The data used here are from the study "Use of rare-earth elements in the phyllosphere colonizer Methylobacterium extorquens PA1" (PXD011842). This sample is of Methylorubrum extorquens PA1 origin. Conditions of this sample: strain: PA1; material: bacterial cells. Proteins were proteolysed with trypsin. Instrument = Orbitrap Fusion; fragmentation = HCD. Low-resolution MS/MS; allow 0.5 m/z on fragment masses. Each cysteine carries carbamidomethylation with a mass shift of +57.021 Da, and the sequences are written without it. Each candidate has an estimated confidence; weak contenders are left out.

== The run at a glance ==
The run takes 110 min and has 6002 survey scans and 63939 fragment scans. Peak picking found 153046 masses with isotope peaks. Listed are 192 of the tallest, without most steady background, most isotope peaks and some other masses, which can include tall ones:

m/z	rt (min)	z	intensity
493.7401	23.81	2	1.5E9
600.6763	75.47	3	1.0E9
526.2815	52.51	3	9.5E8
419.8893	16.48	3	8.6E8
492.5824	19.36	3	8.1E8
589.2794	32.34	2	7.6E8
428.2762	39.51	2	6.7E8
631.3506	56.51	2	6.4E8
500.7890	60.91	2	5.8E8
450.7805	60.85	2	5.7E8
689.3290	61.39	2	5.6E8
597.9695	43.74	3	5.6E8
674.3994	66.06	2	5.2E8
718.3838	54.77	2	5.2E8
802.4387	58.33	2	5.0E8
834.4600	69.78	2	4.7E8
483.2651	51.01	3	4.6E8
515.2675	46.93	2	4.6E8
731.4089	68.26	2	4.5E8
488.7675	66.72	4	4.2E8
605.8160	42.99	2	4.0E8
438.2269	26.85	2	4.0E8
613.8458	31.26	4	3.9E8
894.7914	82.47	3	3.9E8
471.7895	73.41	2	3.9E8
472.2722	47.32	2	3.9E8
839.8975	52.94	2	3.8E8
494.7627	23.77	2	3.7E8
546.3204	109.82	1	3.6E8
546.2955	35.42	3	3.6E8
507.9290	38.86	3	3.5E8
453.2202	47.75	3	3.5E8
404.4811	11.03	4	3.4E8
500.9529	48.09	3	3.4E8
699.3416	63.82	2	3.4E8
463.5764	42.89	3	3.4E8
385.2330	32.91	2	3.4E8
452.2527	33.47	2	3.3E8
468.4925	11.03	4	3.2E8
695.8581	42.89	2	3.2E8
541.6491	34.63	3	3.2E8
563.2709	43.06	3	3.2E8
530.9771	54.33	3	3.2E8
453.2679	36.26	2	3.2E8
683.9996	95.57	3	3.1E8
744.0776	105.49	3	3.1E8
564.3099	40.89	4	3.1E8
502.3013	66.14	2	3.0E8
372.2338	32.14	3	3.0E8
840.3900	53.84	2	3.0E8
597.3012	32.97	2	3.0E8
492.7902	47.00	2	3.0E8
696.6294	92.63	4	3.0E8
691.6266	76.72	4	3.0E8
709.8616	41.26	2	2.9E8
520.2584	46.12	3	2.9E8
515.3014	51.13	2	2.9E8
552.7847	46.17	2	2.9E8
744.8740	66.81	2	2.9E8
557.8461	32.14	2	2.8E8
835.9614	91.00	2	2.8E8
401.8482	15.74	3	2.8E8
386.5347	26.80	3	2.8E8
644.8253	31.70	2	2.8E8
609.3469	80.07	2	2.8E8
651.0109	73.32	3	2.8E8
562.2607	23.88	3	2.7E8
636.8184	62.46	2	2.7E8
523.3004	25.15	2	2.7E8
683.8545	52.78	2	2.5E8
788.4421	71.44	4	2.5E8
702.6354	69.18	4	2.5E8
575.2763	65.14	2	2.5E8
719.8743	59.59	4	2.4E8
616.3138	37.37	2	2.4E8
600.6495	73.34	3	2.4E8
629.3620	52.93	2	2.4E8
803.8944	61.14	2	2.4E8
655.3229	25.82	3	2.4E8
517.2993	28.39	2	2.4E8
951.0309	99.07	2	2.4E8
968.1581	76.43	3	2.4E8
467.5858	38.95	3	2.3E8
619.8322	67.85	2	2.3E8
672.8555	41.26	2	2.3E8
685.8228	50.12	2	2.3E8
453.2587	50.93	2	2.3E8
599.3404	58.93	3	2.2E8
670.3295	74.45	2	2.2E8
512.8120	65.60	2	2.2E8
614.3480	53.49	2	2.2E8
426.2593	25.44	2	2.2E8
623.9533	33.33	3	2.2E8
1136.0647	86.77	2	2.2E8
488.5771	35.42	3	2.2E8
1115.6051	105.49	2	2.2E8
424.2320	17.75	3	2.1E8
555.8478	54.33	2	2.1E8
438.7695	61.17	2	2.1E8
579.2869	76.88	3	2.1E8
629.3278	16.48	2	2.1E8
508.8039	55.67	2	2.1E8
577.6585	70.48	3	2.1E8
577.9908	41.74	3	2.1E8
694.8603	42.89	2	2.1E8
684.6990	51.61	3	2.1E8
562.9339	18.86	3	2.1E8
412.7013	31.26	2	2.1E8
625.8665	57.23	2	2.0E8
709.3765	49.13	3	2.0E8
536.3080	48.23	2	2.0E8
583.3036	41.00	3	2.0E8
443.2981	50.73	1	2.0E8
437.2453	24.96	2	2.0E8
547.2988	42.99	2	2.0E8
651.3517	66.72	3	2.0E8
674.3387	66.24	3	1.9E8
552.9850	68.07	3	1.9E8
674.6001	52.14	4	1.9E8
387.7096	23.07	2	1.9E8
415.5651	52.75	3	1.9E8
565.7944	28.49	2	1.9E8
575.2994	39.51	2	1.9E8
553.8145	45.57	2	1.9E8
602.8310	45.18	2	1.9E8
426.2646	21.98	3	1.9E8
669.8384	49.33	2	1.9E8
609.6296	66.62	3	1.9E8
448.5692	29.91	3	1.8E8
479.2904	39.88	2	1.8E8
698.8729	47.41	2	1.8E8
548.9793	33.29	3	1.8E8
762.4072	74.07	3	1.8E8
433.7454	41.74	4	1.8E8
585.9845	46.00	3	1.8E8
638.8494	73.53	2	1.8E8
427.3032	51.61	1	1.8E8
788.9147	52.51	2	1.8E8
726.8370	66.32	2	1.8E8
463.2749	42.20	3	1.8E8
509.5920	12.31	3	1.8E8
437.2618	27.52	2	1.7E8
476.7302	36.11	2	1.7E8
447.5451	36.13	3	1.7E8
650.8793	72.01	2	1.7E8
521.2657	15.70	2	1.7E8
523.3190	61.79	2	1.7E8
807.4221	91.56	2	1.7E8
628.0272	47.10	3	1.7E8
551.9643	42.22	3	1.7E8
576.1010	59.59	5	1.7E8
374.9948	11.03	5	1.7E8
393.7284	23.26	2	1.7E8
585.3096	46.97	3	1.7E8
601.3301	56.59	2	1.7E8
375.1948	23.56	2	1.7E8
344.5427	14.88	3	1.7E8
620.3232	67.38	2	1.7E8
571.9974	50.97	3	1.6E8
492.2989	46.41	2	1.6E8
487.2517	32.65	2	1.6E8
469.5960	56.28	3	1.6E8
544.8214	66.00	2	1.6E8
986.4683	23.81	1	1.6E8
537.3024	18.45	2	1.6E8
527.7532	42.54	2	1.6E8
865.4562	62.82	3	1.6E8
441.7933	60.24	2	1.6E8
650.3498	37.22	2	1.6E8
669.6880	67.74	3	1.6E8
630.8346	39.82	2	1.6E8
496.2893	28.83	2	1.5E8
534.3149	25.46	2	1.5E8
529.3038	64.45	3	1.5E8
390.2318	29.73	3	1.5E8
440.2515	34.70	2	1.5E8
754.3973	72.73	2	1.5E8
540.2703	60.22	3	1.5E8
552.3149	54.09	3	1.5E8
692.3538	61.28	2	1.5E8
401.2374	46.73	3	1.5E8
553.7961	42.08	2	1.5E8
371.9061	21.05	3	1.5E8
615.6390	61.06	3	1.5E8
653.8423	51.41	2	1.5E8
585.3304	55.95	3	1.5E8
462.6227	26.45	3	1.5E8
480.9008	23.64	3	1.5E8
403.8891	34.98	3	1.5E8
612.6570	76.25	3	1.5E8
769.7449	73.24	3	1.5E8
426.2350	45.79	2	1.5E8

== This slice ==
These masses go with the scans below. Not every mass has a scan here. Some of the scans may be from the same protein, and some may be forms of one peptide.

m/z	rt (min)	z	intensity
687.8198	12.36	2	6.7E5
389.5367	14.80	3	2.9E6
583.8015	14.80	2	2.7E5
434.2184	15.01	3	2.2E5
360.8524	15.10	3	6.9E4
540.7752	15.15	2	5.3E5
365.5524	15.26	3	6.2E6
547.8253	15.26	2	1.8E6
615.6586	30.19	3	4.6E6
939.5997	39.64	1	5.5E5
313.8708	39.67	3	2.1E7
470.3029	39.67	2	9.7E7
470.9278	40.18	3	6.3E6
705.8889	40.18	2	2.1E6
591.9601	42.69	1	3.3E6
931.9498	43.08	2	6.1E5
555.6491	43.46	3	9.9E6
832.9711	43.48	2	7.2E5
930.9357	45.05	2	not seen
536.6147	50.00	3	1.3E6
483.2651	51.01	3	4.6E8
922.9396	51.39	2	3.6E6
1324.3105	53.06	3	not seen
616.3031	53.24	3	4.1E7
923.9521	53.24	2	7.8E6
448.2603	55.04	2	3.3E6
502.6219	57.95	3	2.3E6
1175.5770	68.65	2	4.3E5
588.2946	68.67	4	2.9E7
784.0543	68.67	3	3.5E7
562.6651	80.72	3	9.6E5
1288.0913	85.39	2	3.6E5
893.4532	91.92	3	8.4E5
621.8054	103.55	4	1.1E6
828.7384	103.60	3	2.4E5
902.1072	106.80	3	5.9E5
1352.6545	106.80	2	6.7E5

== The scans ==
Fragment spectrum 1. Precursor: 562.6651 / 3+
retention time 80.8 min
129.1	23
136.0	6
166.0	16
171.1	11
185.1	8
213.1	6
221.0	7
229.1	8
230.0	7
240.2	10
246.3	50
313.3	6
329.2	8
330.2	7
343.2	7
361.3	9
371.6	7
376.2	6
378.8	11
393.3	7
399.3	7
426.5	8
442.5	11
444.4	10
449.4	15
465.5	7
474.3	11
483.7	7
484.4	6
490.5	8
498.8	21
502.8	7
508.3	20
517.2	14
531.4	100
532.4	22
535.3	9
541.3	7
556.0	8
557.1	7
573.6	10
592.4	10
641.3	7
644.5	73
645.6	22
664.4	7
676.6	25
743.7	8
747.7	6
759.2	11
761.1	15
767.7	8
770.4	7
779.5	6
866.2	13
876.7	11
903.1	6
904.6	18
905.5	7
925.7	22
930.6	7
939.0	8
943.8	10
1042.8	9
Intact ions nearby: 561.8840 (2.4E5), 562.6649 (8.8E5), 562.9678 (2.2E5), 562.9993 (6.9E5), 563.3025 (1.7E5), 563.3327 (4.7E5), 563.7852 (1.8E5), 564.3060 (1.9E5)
Match: TKLVETLGTVLGLDAR
Reliability: high, 99%
Other possibilities: none
Labelled peaks:
* 246.3 = y2
* 361.3 = y3
* 442.5 = b4 or y9-H2O^2
* 474.3 = y4
* 531.4 = y5
* 532.4 = y5 M+1
* 644.5 = y6
* 645.6 = y6 M+1
* 743.7 = y7
* 767.7 = b7-H2O
* 925.7 = b9-H2O
* 943.8 = b9
* 1042.8 = b10

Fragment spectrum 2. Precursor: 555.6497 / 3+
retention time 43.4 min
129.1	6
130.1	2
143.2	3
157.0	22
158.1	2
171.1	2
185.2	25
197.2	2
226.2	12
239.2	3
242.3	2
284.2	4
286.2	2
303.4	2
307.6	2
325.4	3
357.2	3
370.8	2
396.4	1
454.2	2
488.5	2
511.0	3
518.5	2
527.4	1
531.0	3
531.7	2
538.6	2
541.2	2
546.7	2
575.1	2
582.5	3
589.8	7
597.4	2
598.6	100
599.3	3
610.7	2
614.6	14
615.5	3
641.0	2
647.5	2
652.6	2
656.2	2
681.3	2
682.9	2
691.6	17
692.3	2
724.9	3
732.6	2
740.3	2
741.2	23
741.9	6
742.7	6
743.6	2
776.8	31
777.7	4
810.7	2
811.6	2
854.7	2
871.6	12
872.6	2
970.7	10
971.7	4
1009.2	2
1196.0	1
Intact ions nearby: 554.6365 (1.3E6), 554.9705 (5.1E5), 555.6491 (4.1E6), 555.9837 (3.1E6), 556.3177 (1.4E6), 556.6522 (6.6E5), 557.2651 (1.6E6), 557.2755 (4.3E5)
Match: IAVADPKVEQPTLQR
Reliability: high, 99%
Other possibilities: none
Labelled peaks:
* 157.0 = y1-H2O or a2
* 185.2 = b2
* 286.2 = y2-NH3
* 303.4 = y2
* 597.4 = y5-NH3
* 598.6 = y10^2
* 614.6 = y5
* 615.5 = y5 M+1
* 691.6 = y12^2
* 741.2 = y13^2
* 776.8 = y14^2
* 871.6 = y7
* 872.6 = y7 M+1
* 970.7 = y8
* 971.7 = y8 M+1

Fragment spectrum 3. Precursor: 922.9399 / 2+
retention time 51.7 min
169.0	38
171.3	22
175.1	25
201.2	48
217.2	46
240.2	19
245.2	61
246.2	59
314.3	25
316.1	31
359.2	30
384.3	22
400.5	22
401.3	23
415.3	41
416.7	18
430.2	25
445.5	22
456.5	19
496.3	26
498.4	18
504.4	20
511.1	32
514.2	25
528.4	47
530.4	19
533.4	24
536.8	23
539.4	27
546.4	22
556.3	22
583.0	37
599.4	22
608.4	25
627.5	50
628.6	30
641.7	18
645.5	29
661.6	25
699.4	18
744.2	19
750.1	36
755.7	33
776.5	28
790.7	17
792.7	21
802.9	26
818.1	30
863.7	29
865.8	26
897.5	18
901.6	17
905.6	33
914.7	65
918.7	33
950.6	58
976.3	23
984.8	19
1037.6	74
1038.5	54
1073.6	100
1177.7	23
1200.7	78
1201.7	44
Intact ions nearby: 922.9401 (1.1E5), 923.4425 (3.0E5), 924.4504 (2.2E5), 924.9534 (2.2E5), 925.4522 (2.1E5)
Match: LMAETVYSSDSQSSLAR
Reliability: high, 99%
Other possibilities: none
Labelled peaks:
* 175.1 = y1
* 217.2 = a2
* 245.2 = b2
* 316.1 = b3
* 359.2 = y3
* 445.5 = b4
* 528.4 = b5-H2O
* 533.4 = y5
* 546.4 = b5
* 645.5 = b6
* 661.6 = y6
* 863.7 = y8
* 950.6 = y9
* 1037.6 = y10
* 1038.5 = y10 M+1
* 1200.7 = y11
* 1201.7 = y11 M+1

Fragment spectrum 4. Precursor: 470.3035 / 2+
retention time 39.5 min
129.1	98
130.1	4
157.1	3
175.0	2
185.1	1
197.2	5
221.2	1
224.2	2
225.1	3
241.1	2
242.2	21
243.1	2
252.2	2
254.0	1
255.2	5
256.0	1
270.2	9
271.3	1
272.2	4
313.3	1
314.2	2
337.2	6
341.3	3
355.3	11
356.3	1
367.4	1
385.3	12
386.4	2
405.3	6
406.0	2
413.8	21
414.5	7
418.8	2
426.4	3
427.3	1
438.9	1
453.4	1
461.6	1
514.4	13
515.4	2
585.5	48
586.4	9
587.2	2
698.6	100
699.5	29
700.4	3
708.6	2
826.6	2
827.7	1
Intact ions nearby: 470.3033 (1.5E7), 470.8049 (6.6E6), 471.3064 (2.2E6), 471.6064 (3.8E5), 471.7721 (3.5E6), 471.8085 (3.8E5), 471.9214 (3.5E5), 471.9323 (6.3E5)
Match: LKLAELPR
Reliability: high, 99%
Other possibilities: none
Labelled peaks:
* 224.2 = b2-H2O
* 225.1 = b2-NH3
* 242.2 = b2
* 255.2 = y2-NH3
* 272.2 = y2
* 337.2 = b3-H2O
* 355.3 = b3
* 356.3 = b3 M+1
* 385.3 = y3
* 386.4 = y3 M+1
* 413.8 = y7^2
* 426.4 = b4
* 514.4 = y4
* 515.4 = y4 M+1
* 585.5 = y5
* 586.4 = y5 M+1
* 698.6 = y6
* 699.5 = y6 M+1

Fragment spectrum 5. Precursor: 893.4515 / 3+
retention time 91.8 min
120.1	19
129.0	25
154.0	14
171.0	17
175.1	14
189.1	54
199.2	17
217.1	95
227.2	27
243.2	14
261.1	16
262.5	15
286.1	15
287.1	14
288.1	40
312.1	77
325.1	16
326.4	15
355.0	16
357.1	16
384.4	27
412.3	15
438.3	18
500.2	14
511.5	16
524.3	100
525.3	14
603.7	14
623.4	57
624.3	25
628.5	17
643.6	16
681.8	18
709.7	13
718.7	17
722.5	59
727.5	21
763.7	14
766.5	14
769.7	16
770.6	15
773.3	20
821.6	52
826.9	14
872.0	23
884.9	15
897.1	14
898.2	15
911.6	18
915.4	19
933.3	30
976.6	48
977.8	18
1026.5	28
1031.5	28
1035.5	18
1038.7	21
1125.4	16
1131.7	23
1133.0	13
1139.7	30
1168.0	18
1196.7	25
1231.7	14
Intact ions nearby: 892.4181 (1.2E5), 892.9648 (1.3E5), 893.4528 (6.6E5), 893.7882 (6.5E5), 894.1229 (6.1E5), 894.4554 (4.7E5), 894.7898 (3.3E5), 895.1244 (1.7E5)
Match: SEAGGPEVSAFVLDNGLDVVVVPDHR
Reliability: high, 99%
Other possibilities: none
Labelled peaks:
* 120.1 = immonium F
* 175.1 = y1
* 189.1 = a2
* 199.2 = b2-H2O
* 217.1 = b2
* 288.1 = b3
* 312.1 = y2
* 524.3 = y4
* 525.3 = y4 M+1
* 623.4 = y5
* 624.3 = y5 M+1
* 722.5 = y6
* 727.5 = b8
* 821.6 = y7
* 933.3 = y17^2
* 976.6 = y18^2
* 1026.5 = y19^2
* 1035.5 = y9
* 1131.7 = y10-NH3 or b12
* 1168.0 = y22^2
* 1231.7 = y24^2

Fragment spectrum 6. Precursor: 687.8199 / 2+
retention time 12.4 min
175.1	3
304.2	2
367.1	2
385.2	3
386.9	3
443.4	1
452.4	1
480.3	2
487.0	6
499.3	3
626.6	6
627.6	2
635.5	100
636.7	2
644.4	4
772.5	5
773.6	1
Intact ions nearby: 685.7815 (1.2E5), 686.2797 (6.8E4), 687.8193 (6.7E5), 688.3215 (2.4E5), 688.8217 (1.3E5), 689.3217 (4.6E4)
Match: unknown

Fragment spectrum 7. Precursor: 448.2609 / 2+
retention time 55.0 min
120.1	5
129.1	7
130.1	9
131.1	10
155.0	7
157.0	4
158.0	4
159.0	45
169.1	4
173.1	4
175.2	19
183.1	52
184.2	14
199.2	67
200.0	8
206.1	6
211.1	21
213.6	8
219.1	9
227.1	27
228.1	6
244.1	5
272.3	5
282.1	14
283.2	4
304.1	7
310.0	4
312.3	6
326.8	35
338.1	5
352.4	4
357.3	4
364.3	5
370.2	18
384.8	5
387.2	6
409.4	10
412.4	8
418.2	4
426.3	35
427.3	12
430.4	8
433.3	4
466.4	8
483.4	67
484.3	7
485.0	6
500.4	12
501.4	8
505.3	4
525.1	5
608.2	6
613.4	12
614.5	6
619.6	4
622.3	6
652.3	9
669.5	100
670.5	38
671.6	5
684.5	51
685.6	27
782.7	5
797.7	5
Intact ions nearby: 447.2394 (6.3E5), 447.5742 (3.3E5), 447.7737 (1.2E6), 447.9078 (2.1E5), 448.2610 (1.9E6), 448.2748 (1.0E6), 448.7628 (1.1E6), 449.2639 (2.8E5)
Match: LLWGPGPR
Reliability: high, 99%
Other possibilities: none
Labelled peaks:
* 159.0 = immonium W
* 175.2 = y1
* 199.2 = a2
* 227.1 = b2
* 272.3 = y2
* 426.3 = y4
* 427.3 = y4 M+1
* 466.4 = y5-NH3
* 483.4 = y5
* 484.3 = y5 M+1
* 669.5 = y6
* 670.5 = y6 M+1

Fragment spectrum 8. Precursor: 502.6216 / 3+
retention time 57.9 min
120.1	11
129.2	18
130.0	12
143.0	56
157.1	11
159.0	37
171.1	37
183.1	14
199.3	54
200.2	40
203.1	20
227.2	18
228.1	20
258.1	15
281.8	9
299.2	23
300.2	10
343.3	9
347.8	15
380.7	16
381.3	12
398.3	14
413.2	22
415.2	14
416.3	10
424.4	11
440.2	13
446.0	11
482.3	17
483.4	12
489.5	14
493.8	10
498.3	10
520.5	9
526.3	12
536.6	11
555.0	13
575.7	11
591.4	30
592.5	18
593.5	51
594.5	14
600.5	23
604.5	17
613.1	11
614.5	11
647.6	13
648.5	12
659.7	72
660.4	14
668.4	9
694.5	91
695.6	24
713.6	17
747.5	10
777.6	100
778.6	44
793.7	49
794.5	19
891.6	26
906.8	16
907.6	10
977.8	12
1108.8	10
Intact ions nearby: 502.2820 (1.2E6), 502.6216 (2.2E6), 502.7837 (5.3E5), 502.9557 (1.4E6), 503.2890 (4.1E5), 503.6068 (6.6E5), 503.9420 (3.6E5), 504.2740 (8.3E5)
Match: VAQVMAIVTGGGFKK
Reliability: high, 99%
Other possibilities: none
Labelled peaks:
* 120.1 = immonium F
* 129.2 = y1-H2O
* 143.0 = a2
* 171.1 = b2
* 299.2 = b3
* 347.8 = y7^2
* 381.3 = b4-NH3
* 489.5 = y10^2
* 536.6 = y5
* 555.0 = y11^2
* 593.5 = y6
* 594.5 = y6 M+1
* 600.5 = b6
* 604.5 = y12^2
* 659.7 = y13-H2O^2
* 668.4 = y13^2
* 694.5 = y7
* 695.6 = y7 M+1
* 713.6 = b7
* 793.7 = y8
* 794.5 = y8 M+1
* 906.8 = y9
* 977.8 = y10
* 1108.8 = y11

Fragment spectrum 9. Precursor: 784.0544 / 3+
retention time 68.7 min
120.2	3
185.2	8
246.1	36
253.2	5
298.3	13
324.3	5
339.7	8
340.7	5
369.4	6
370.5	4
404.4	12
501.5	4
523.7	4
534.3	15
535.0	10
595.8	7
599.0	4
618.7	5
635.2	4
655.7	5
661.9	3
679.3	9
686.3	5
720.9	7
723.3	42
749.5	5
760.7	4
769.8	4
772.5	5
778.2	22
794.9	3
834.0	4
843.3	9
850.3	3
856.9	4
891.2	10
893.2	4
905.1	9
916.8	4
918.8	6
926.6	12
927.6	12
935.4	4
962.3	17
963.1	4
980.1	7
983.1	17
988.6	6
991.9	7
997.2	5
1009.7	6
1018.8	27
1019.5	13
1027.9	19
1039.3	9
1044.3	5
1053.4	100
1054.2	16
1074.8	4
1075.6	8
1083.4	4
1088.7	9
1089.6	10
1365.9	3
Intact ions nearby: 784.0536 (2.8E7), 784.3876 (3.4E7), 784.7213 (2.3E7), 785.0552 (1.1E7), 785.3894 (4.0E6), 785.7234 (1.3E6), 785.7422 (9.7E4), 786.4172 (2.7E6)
Match: ALLAIANDESREMEERFEAR
Reliability: high, 99%
Other possibilities: none
Labelled peaks:
* 120.2 = immonium F
* 185.2 = b2
* 246.1 = y2
* 298.3 = b3
* 339.7 = y5^2
* 369.4 = b4
* 404.4 = y6^2
* 534.3 = y8^2
* 599.0 = y9^2
* 772.5 = b14^2
* 778.2 = p-H2O^3
* 988.6 = b17^2
* 1053.4 = b18^2
* 1083.4 = y18^2
* 1088.7 = b19^2

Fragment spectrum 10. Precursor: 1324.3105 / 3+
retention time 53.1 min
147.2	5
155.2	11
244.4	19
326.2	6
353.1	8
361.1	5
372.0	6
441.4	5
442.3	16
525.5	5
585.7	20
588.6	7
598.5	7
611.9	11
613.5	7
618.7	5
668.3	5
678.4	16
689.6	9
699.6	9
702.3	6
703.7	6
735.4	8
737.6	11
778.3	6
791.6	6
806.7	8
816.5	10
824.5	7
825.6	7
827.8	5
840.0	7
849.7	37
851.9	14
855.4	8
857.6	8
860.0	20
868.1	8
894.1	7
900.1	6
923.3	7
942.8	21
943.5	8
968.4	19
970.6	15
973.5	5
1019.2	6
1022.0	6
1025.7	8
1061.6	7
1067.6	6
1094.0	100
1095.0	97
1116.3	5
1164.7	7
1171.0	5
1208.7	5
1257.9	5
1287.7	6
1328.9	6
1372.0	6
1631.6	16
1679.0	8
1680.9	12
Match: unassigned

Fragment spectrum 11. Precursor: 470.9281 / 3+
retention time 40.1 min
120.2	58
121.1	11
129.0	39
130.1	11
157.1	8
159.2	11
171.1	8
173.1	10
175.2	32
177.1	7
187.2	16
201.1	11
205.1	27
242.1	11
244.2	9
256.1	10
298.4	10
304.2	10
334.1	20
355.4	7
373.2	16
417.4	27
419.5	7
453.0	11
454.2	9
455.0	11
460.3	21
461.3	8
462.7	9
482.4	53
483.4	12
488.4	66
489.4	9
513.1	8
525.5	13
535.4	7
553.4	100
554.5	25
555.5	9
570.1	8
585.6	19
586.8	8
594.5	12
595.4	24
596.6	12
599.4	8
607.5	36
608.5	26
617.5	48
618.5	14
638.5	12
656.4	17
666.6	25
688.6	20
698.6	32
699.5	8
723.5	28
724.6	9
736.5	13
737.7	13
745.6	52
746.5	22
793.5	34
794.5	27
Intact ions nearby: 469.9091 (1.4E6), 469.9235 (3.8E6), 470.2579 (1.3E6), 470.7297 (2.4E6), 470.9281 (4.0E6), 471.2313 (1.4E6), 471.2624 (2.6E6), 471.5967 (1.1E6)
Match: RVPEALGAEAIER
Reliability: high, 99%
Other possibilities: none
Labelled peaks:
* 129.0 = b2^2 or a1
* 175.2 = y1
* 177.1 = b3^2
* 304.2 = y2
* 373.2 = y7^2
* 417.4 = y3
* 482.4 = b4
* 483.4 = b4 M+1
* 488.4 = y4
* 489.4 = y4 M+1
* 525.5 = a5
* 535.4 = b5-H2O
* 553.4 = b5
* 599.4 = y5-H2O
* 617.5 = y5
* 618.5 = y5 M+1
* 666.6 = b6
* 723.5 = b7
* 724.6 = b7 M+1
* 745.6 = y7
* 746.5 = y7 M+1

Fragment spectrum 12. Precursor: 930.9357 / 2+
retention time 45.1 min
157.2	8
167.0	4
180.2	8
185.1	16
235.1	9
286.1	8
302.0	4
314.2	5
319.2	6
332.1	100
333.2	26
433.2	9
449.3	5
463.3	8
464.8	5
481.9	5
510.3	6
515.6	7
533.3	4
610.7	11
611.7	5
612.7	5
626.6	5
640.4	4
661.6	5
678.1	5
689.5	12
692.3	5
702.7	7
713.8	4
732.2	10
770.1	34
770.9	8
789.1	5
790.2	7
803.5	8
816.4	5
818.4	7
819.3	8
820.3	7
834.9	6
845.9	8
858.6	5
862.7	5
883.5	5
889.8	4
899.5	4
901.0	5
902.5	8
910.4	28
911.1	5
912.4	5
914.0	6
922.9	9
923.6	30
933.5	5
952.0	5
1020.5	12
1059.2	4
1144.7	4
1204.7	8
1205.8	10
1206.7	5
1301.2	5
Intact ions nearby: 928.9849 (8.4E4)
Match: LM(ox)AETVYSSDSQSSLAR
Reliability: fairly high, 85%
Other possibilities: none
Labelled peaks:
* 157.2 = y1-H2O
* 314.2 = b3-H2O
* 332.1 = b3
* 433.2 = a4
* 533.3 = y5
* 883.5 = a8
* 922.9 = p-NH3^2
* 933.5 = y9-NH3
* 1020.5 = y10-NH3

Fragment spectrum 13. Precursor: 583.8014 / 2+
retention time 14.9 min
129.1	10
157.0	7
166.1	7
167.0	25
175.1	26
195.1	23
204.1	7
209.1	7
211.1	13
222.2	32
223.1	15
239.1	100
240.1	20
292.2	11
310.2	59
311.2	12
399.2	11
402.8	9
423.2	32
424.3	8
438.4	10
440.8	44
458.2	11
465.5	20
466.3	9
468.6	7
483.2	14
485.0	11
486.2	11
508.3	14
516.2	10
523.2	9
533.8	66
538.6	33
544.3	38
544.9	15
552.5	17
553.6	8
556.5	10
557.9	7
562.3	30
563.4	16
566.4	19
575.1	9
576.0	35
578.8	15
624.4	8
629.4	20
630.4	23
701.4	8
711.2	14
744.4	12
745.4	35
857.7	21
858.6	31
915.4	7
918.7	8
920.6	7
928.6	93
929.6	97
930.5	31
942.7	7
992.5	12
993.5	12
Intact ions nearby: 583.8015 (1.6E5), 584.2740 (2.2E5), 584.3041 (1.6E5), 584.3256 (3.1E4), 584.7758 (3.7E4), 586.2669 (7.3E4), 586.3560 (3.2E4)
Match: THAIDYYKR
Reliability: high, 99%
Other possibilities: none
Labelled peaks:
* 175.1 = y1
* 211.1 = a2
* 239.1 = b2
* 292.2 = b3-H2O
* 310.2 = b3
* 423.2 = b4
* 424.3 = b4 M+1
* 466.3 = y3
* 629.4 = y4
* 701.4 = b6
* 744.4 = y5
* 928.6 = y7
* 992.5 = b8

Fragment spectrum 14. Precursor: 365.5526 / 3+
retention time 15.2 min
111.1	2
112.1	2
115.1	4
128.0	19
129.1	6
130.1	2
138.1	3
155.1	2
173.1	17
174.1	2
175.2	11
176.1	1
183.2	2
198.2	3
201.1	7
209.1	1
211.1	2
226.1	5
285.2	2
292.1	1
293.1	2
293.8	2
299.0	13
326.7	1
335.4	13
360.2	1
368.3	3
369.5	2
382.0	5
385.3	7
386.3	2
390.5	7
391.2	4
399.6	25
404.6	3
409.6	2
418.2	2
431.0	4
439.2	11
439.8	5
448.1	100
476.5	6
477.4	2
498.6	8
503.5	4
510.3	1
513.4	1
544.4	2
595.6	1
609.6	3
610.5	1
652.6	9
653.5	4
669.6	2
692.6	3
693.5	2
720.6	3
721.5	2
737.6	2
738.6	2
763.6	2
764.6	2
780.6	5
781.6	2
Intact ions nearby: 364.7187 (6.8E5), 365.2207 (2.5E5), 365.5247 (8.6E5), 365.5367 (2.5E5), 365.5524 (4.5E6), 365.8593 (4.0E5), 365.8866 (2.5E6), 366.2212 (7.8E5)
Match: VTPQGARPLR
Reliability: high, 99%
Other possibilities: none
Labelled peaks:
* 173.1 = a2
* 175.2 = y1
* 201.1 = b2
* 299.0 = y8^3
* 335.4 = y6^2
* 368.3 = y3-NH3
* 385.3 = y3
* 386.3 = y3 M+1
* 399.6 = y7^2
* 448.1 = y8^2
* 498.6 = y9^2
* 652.6 = y6-NH3
* 653.5 = y6-NH3 M+1

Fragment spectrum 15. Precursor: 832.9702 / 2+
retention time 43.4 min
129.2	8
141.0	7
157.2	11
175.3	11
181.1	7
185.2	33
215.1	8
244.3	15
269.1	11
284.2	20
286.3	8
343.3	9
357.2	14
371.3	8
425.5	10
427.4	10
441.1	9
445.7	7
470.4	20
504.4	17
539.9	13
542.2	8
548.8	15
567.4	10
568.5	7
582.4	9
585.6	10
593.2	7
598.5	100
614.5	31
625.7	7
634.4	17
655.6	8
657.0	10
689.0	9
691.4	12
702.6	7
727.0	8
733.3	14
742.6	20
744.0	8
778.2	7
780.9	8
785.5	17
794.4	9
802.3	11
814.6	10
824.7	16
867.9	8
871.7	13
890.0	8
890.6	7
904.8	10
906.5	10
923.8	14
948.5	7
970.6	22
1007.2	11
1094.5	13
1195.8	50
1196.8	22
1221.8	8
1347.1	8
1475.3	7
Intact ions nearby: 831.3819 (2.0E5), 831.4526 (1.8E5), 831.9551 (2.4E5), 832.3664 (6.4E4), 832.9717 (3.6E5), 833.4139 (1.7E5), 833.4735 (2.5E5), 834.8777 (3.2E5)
Same neutral mass as scan 2, at another charge and at about the same time. Shared peaks include scan 2's b2, y5, y8 and y10^2.
Match: IAVADPKVEQPTLQR
Reliability: high, 99%
Other possibilities: none
Labelled peaks:
* 157.2 = a2 or y1-H2O
* 175.3 = y1
* 185.2 = b2
* 284.2 = b3
* 286.3 = y2-NH3
* 427.4 = y7-H2O^2
* 470.4 = b5
* 567.4 = b6
* 598.5 = y10^2
* 614.5 = y5
* 625.7 = b12^2
* 742.6 = y6
* 923.8 = b9
* 970.6 = y8
* 1195.8 = y10
* 1196.8 = y10 M+1
* 1221.8 = a12

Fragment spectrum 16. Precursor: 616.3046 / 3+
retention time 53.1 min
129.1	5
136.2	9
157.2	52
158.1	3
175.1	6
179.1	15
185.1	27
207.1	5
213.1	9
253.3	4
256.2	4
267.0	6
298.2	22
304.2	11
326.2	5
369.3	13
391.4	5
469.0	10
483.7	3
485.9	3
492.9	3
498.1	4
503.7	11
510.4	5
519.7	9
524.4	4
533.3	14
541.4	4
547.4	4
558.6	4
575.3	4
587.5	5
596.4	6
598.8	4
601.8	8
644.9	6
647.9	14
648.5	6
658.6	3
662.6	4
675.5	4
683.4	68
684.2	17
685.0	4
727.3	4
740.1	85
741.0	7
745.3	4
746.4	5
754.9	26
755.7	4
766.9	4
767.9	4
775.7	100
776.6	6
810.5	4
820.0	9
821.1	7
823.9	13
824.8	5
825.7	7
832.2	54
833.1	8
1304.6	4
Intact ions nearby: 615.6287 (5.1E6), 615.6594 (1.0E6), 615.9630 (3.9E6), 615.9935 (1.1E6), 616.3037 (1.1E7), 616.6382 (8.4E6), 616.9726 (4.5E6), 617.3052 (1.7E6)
Compared with scan 9, this peptide measures about 503.25 Da lighter. Recurring here: scan 9's b2, b3 and b4. Moved by the same mass, divided by the ion's charge: that scan's y18^2 to 832.2 (y14^2 here).
Match: ALLAIANDESREMEER
Reliability: high, 99%
Other possibilities: none
Labelled peaks:
* 157.2 = a2
* 175.1 = y1
* 185.1 = b2
* 298.2 = b3
* 304.2 = y2
* 369.3 = b4
* 469.0 = y7^2
* 533.3 = y8^2
* 647.9 = y10^2
* 683.4 = y11^2
* 740.1 = y12^2
* 775.7 = y13^2
* 832.2 = y14^2

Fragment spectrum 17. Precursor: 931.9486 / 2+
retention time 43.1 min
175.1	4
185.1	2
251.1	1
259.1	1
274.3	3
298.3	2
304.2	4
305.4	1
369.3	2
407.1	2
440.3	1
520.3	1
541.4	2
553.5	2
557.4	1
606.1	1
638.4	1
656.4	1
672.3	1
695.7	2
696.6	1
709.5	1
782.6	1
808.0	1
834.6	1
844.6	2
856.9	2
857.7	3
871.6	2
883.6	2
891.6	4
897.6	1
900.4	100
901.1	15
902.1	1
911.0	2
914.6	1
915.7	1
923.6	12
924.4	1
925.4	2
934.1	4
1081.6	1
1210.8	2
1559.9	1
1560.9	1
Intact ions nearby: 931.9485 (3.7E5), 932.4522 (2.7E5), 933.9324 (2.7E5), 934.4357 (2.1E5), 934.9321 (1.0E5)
Against scan 16, this peptide measures about 15.99 Da heavier. Shared peaks include scan 16's y1 and y2. Moved by the same mass, divided by the ion's charge: scan 16's y8^2 to 541.4.
Match: ALLAIANDESREM(ox)EER
Reliability: fairly high, 90%
Other possibilities: none
Labelled peaks:
* 175.1 = y1
* 304.2 = y2
* 541.4 = y8^2

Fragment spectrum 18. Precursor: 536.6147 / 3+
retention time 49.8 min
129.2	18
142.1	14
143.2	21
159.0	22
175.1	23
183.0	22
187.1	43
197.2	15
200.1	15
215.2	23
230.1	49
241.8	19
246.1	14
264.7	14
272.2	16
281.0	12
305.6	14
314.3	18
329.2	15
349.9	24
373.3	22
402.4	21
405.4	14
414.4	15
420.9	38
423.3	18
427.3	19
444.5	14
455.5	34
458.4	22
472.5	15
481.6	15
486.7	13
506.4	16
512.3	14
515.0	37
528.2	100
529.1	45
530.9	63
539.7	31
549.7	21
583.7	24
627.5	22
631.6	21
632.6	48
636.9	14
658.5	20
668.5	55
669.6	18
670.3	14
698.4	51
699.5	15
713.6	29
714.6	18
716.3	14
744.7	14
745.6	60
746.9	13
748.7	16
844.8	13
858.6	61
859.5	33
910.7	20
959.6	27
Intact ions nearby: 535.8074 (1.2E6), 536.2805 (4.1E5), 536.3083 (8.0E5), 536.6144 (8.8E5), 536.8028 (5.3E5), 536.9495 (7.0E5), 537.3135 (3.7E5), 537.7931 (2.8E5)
Match: RWPVEIEAVTHDR
Reliability: high, 99%
Other possibilities: none
Labelled peaks:
* 129.2 = a1
* 159.0 = immonium W
* 175.1 = y1
* 272.2 = y2-H2O
* 314.3 = y5^2 or y8^3
* 349.9 = y6^2
* 414.4 = y7^2
* 427.3 = y3
* 528.2 = y4
* 529.1 = y4 M+1
* 530.9 = p-H2O^3
* 627.5 = y5
* 668.5 = b5
* 669.6 = b5 M+1
* 698.4 = y6
* 699.5 = y6 M+1
* 910.7 = b7

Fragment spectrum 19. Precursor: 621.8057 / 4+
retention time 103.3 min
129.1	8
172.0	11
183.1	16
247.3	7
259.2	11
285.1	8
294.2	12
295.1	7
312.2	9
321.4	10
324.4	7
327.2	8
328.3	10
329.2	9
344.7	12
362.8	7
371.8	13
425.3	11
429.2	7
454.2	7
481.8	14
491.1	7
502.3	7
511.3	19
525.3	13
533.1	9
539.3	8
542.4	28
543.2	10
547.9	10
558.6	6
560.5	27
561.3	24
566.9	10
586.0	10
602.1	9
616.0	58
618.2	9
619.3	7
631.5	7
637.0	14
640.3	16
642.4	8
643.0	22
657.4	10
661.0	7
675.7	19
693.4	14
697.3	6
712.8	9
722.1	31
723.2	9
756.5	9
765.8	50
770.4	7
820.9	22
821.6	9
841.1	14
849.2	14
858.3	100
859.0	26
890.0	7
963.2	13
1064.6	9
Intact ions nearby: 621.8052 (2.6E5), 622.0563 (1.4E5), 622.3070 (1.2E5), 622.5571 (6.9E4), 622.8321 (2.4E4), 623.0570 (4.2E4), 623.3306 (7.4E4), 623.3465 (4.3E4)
Match: NGSADDPIGQSGIAHFLEHLMFK
Reliability: high, 99%
Other possibilities: none
Labelled peaks:
* 129.1 = y1-H2O
* 172.0 = b2
* 259.2 = b3
* 294.2 = y2
* 312.2 = b4-H2O
* 425.3 = y3
* 533.1 = y8^2
* 560.5 = b6
* 640.3 = b7-NH3
* 657.4 = b7 or y5-H2O
* 675.7 = y5
* 693.4 = y11^2
* 722.1 = y12^2
* 765.8 = y13^2
* 770.4 = b8
* 841.1 = b17^2
* 849.2 = y15-H2O^2
* 858.3 = y15^2
* 963.2 = y17^2
* 1064.6 = y8

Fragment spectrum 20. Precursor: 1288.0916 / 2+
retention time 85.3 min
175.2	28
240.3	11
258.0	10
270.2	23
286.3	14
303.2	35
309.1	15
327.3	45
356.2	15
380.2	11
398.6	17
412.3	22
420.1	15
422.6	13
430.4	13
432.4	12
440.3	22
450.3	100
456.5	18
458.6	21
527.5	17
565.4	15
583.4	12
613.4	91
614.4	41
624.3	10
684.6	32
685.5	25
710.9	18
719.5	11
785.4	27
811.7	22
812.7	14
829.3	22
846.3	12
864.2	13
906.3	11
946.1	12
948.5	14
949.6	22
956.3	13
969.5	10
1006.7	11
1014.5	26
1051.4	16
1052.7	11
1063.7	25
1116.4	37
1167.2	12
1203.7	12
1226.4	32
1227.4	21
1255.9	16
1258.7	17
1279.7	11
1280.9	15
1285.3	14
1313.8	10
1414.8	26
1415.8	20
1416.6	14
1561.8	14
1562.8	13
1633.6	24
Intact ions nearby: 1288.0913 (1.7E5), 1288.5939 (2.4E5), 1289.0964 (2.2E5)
Match: AVSSLGGQENAFTSYDYTAYFQR
Reliability: high, 99%
Other possibilities: none
Labelled peaks:
* 175.2 = y1
* 240.3 = b3-H2O
* 258.0 = b3
* 303.2 = y2
* 327.3 = b4-H2O
* 430.4 = a5
* 440.3 = b5-H2O
* 450.3 = y3
* 613.4 = y4
* 614.4 = y4 M+1
* 684.6 = y5
* 785.4 = y6
* 829.3 = b9
* 948.5 = y7
* 1014.5 = b11
* 1063.7 = y8
* 1116.4 = y19^2
* 1226.4 = y9
* 1227.4 = y9 M+1
* 1313.8 = y10
* 1414.8 = y11
* 1415.8 = y11 M+1
* 1561.8 = y12
* 1562.8 = y12 M+1

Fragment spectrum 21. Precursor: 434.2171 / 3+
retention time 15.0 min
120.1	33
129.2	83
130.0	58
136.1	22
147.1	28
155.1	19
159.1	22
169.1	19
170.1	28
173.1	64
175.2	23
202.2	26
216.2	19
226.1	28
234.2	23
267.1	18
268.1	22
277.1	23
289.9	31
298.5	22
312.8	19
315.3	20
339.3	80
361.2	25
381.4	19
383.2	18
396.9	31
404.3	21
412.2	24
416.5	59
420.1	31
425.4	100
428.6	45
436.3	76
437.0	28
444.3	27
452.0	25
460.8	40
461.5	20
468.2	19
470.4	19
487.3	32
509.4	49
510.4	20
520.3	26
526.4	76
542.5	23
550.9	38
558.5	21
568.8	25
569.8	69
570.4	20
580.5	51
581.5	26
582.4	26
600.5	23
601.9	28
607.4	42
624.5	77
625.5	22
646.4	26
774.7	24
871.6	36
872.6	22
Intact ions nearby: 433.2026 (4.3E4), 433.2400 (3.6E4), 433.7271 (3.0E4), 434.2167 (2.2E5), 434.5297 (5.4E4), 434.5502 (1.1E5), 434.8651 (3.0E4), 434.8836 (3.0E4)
Match: (carb)-GTERHPAGAFSK
Reliability: fairly high, 85%
Other possibilities: none
Labelled peaks:
* 120.1 = immonium F
* 147.1 = y1
* 202.2 = b2
* 234.2 = y2
* 312.8 = b5^2
* 339.3 = y7^2
* 361.2 = b6^2
* 381.4 = y3
* 396.9 = b7^2
* 425.4 = b8^2
* 428.6 = p-H2O^3
* 460.8 = b9^2
* 470.4 = b4-NH3
* 487.3 = b4
* 509.4 = y5
* 510.4 = y5 M+1
* 580.5 = y6
* 624.5 = b5
* 625.5 = b5 M+1

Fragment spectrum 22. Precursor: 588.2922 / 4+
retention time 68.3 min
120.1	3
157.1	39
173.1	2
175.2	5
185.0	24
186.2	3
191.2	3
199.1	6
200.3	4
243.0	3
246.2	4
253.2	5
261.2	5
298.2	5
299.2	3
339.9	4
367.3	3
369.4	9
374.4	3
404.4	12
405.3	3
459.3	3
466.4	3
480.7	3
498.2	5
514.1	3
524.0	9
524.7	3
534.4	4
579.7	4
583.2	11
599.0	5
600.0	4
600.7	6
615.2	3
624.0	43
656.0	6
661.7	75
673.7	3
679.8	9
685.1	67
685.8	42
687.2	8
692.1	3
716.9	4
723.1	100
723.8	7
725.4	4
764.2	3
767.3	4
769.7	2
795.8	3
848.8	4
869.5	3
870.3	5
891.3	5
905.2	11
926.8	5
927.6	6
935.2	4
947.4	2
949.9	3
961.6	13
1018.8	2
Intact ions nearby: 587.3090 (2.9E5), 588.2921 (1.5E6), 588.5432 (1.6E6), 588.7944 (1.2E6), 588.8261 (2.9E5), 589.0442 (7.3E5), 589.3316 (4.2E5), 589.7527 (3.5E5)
The same neutral mass as scan 9, in a different charge state and at about the same time. Recurring here: scan 9's b2, b3, b4, y2 and y6^2.
Match: ALLAIANDESREMEERFEAR
Reliability: high, 99%
Other possibilities: none
Labelled peaks:
* 120.1 = immonium F
* 157.1 = a2 or y1-H2O
* 175.2 = y1
* 185.0 = b2
* 246.2 = y2
* 298.2 = b3
* 369.4 = b4
* 404.4 = y6^2
* 524.0 = y12^3
* 624.0 = y15^3
* 661.7 = y16^3
* 685.1 = y17^3
* 723.1 = y18^3
* 935.2 = y15^2

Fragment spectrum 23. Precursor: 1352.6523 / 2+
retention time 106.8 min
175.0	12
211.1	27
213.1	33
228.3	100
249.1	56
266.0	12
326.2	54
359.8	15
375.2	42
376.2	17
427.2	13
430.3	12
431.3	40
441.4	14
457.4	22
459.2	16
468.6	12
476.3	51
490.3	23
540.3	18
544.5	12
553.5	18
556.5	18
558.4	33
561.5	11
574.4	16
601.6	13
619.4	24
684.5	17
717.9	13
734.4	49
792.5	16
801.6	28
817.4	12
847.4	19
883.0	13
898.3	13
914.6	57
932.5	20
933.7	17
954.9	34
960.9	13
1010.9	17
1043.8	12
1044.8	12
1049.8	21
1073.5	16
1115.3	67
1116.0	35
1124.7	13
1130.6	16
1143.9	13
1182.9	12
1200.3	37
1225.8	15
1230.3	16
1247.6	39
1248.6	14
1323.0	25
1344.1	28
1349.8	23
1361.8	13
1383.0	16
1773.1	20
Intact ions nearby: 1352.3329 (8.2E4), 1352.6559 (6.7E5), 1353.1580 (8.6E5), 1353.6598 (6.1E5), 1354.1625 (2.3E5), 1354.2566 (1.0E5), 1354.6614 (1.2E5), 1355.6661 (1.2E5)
Match: VQFTPDLMPSDILGTEILDEDAER
Reliability: high, 99%
Other possibilities: none
Labelled peaks:
* 175.0 = y1
* 211.1 = b2-NH3
* 228.3 = b2
* 375.2 = y3 or b3
* 459.2 = b4-NH3
* 476.3 = b4
* 490.3 = y4
* 556.5 = b5-NH3
* 619.4 = y5
* 734.4 = y6
* 801.6 = b7
* 847.4 = y7
* 914.6 = b8-H2O
* 932.5 = b8
* 1115.3 = y20^2
* 1247.6 = y11
* 1248.6 = y11 M+1
* 1773.1 = y16

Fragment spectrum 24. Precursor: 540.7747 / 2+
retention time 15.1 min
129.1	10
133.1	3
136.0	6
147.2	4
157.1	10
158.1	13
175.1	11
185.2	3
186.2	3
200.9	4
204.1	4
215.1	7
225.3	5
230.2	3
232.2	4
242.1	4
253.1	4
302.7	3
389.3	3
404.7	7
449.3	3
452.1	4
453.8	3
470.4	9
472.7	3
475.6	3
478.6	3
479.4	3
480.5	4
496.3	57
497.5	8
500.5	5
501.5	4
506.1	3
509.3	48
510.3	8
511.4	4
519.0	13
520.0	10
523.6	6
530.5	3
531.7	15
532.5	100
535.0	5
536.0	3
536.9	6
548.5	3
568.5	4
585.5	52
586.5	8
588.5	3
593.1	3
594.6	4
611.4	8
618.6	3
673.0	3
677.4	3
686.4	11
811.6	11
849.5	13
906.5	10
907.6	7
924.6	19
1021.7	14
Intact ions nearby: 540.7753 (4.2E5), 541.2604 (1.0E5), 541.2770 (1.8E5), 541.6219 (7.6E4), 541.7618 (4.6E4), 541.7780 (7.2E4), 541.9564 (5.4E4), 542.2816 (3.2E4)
Match: RLAEDTYGR
Reliability: high, 99%
Other possibilities: none
Labelled peaks:
* 129.1 = a1
* 175.1 = y1
* 215.1 = y2-NH3
* 232.2 = y2
* 470.4 = b4
* 479.4 = y4-NH3
* 496.3 = y4
* 497.5 = y4 M+1
* 531.7 = p-H2O^2
* 585.5 = b5
* 586.5 = b5 M+1
* 611.4 = y5
* 686.4 = b6
* 811.6 = y7
* 849.5 = b7
* 906.5 = b8
* 924.6 = y8

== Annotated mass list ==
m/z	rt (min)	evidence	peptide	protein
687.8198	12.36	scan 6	no label	-
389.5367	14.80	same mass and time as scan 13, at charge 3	THAIDYYKR	pqqE
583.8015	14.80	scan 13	THAIDYYKR	pqqE
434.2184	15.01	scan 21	(carb)-GTERHPAGAFSK	pqqE
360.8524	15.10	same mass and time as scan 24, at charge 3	RLAEDTYGR	pqqE
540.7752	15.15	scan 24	RLAEDTYGR	pqqE
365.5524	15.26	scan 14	VTPQGARPLR	pqqE
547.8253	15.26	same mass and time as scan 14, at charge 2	VTPQGARPLR	pqqE
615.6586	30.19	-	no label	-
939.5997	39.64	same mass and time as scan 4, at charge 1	LKLAELPR	rpsN
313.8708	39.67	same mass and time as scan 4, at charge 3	LKLAELPR	rpsN
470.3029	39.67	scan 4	LKLAELPR	rpsN
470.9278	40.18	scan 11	RVPEALGAEAIER	pqqE
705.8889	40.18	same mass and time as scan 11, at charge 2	RVPEALGAEAIER	pqqE
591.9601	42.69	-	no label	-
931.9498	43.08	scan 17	ALLAIANDESREM(ox)EER	rpsN
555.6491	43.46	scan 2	IAVADPKVEQPTLQR	pqqE
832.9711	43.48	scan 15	IAVADPKVEQPTLQR	pqqE
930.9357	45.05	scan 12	LM(ox)AETVYSSDSQSSLAR	pqqE
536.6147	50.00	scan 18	RWPVEIEAVTHDR	pqqE
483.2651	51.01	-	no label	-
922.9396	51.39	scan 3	LMAETVYSSDSQSSLAR	pqqE
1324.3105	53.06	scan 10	no label	-
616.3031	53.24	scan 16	ALLAIANDESREMEER	rpsN
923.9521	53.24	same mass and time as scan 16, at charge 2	ALLAIANDESREMEER	rpsN
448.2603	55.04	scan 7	LLWGPGPR	ATPase associated with various cellular activities AAA_3 (B7KU94)
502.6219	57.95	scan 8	VAQVMAIVTGGGFKK	Biopolymer transport protein ExbD/TolR (A0A1S1P375)
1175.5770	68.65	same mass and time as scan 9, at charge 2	ALLAIANDESREMEERFEAR	rpsN
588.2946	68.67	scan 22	ALLAIANDESREMEERFEAR	rpsN
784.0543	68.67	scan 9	ALLAIANDESREMEERFEAR	rpsN
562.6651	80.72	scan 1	TKLVETLGTVLGLDAR	ATPase associated with various cellular activities AAA_3 (B7KU94)
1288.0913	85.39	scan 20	AVSSLGGQENAFTSYDYTAYFQR	pqqE
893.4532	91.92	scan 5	SEAGGPEVSAFVLDNGLDVVVVPDHR	pqqE
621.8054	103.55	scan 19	NGSADDPIGQSGIAHFLEHLMFK	pqqE
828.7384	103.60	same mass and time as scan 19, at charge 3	NGSADDPIGQSGIAHFLEHLMFK	pqqE
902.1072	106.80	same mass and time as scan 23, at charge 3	VQFTPDLMPSDILGTEILDEDAER	ATPase associated with various cellular activities AAA_3 (B7KU94)
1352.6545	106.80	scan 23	VQFTPDLMPSDILGTEILDEDAER	ATPase associated with various cellular activities AAA_3 (B7KU94)

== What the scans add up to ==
- Scans 1, 7 and 23: 3 peptides of ATPase associated with various cellular activities AAA_3 (Mchl_1736, B7KU94, Methylorubrum extorquens). These scans cover residues 70-85, 87-110 and 267-274 of its 336 residues.
- Scans 2, 3, 5, 11, 12, 13, 14, 15, 18, 19, 20, 21 and 24: 11 peptides of Protease (pqqE, Q49145, Methylorubrum extorquens). These scans cover residues 64-89, 101-158, 239-247, 269-287, 301-315, 401-413, 418-434 and 451-463 of its 709 residues.
- Scans 4, 9, 16, 17 and 22: 3 peptides of Small ribosomal subunit protein uS14 (rpsN, A9W4S7, Methylorubrum extorquens). These scans cover residues 26-53 of its 101 residues.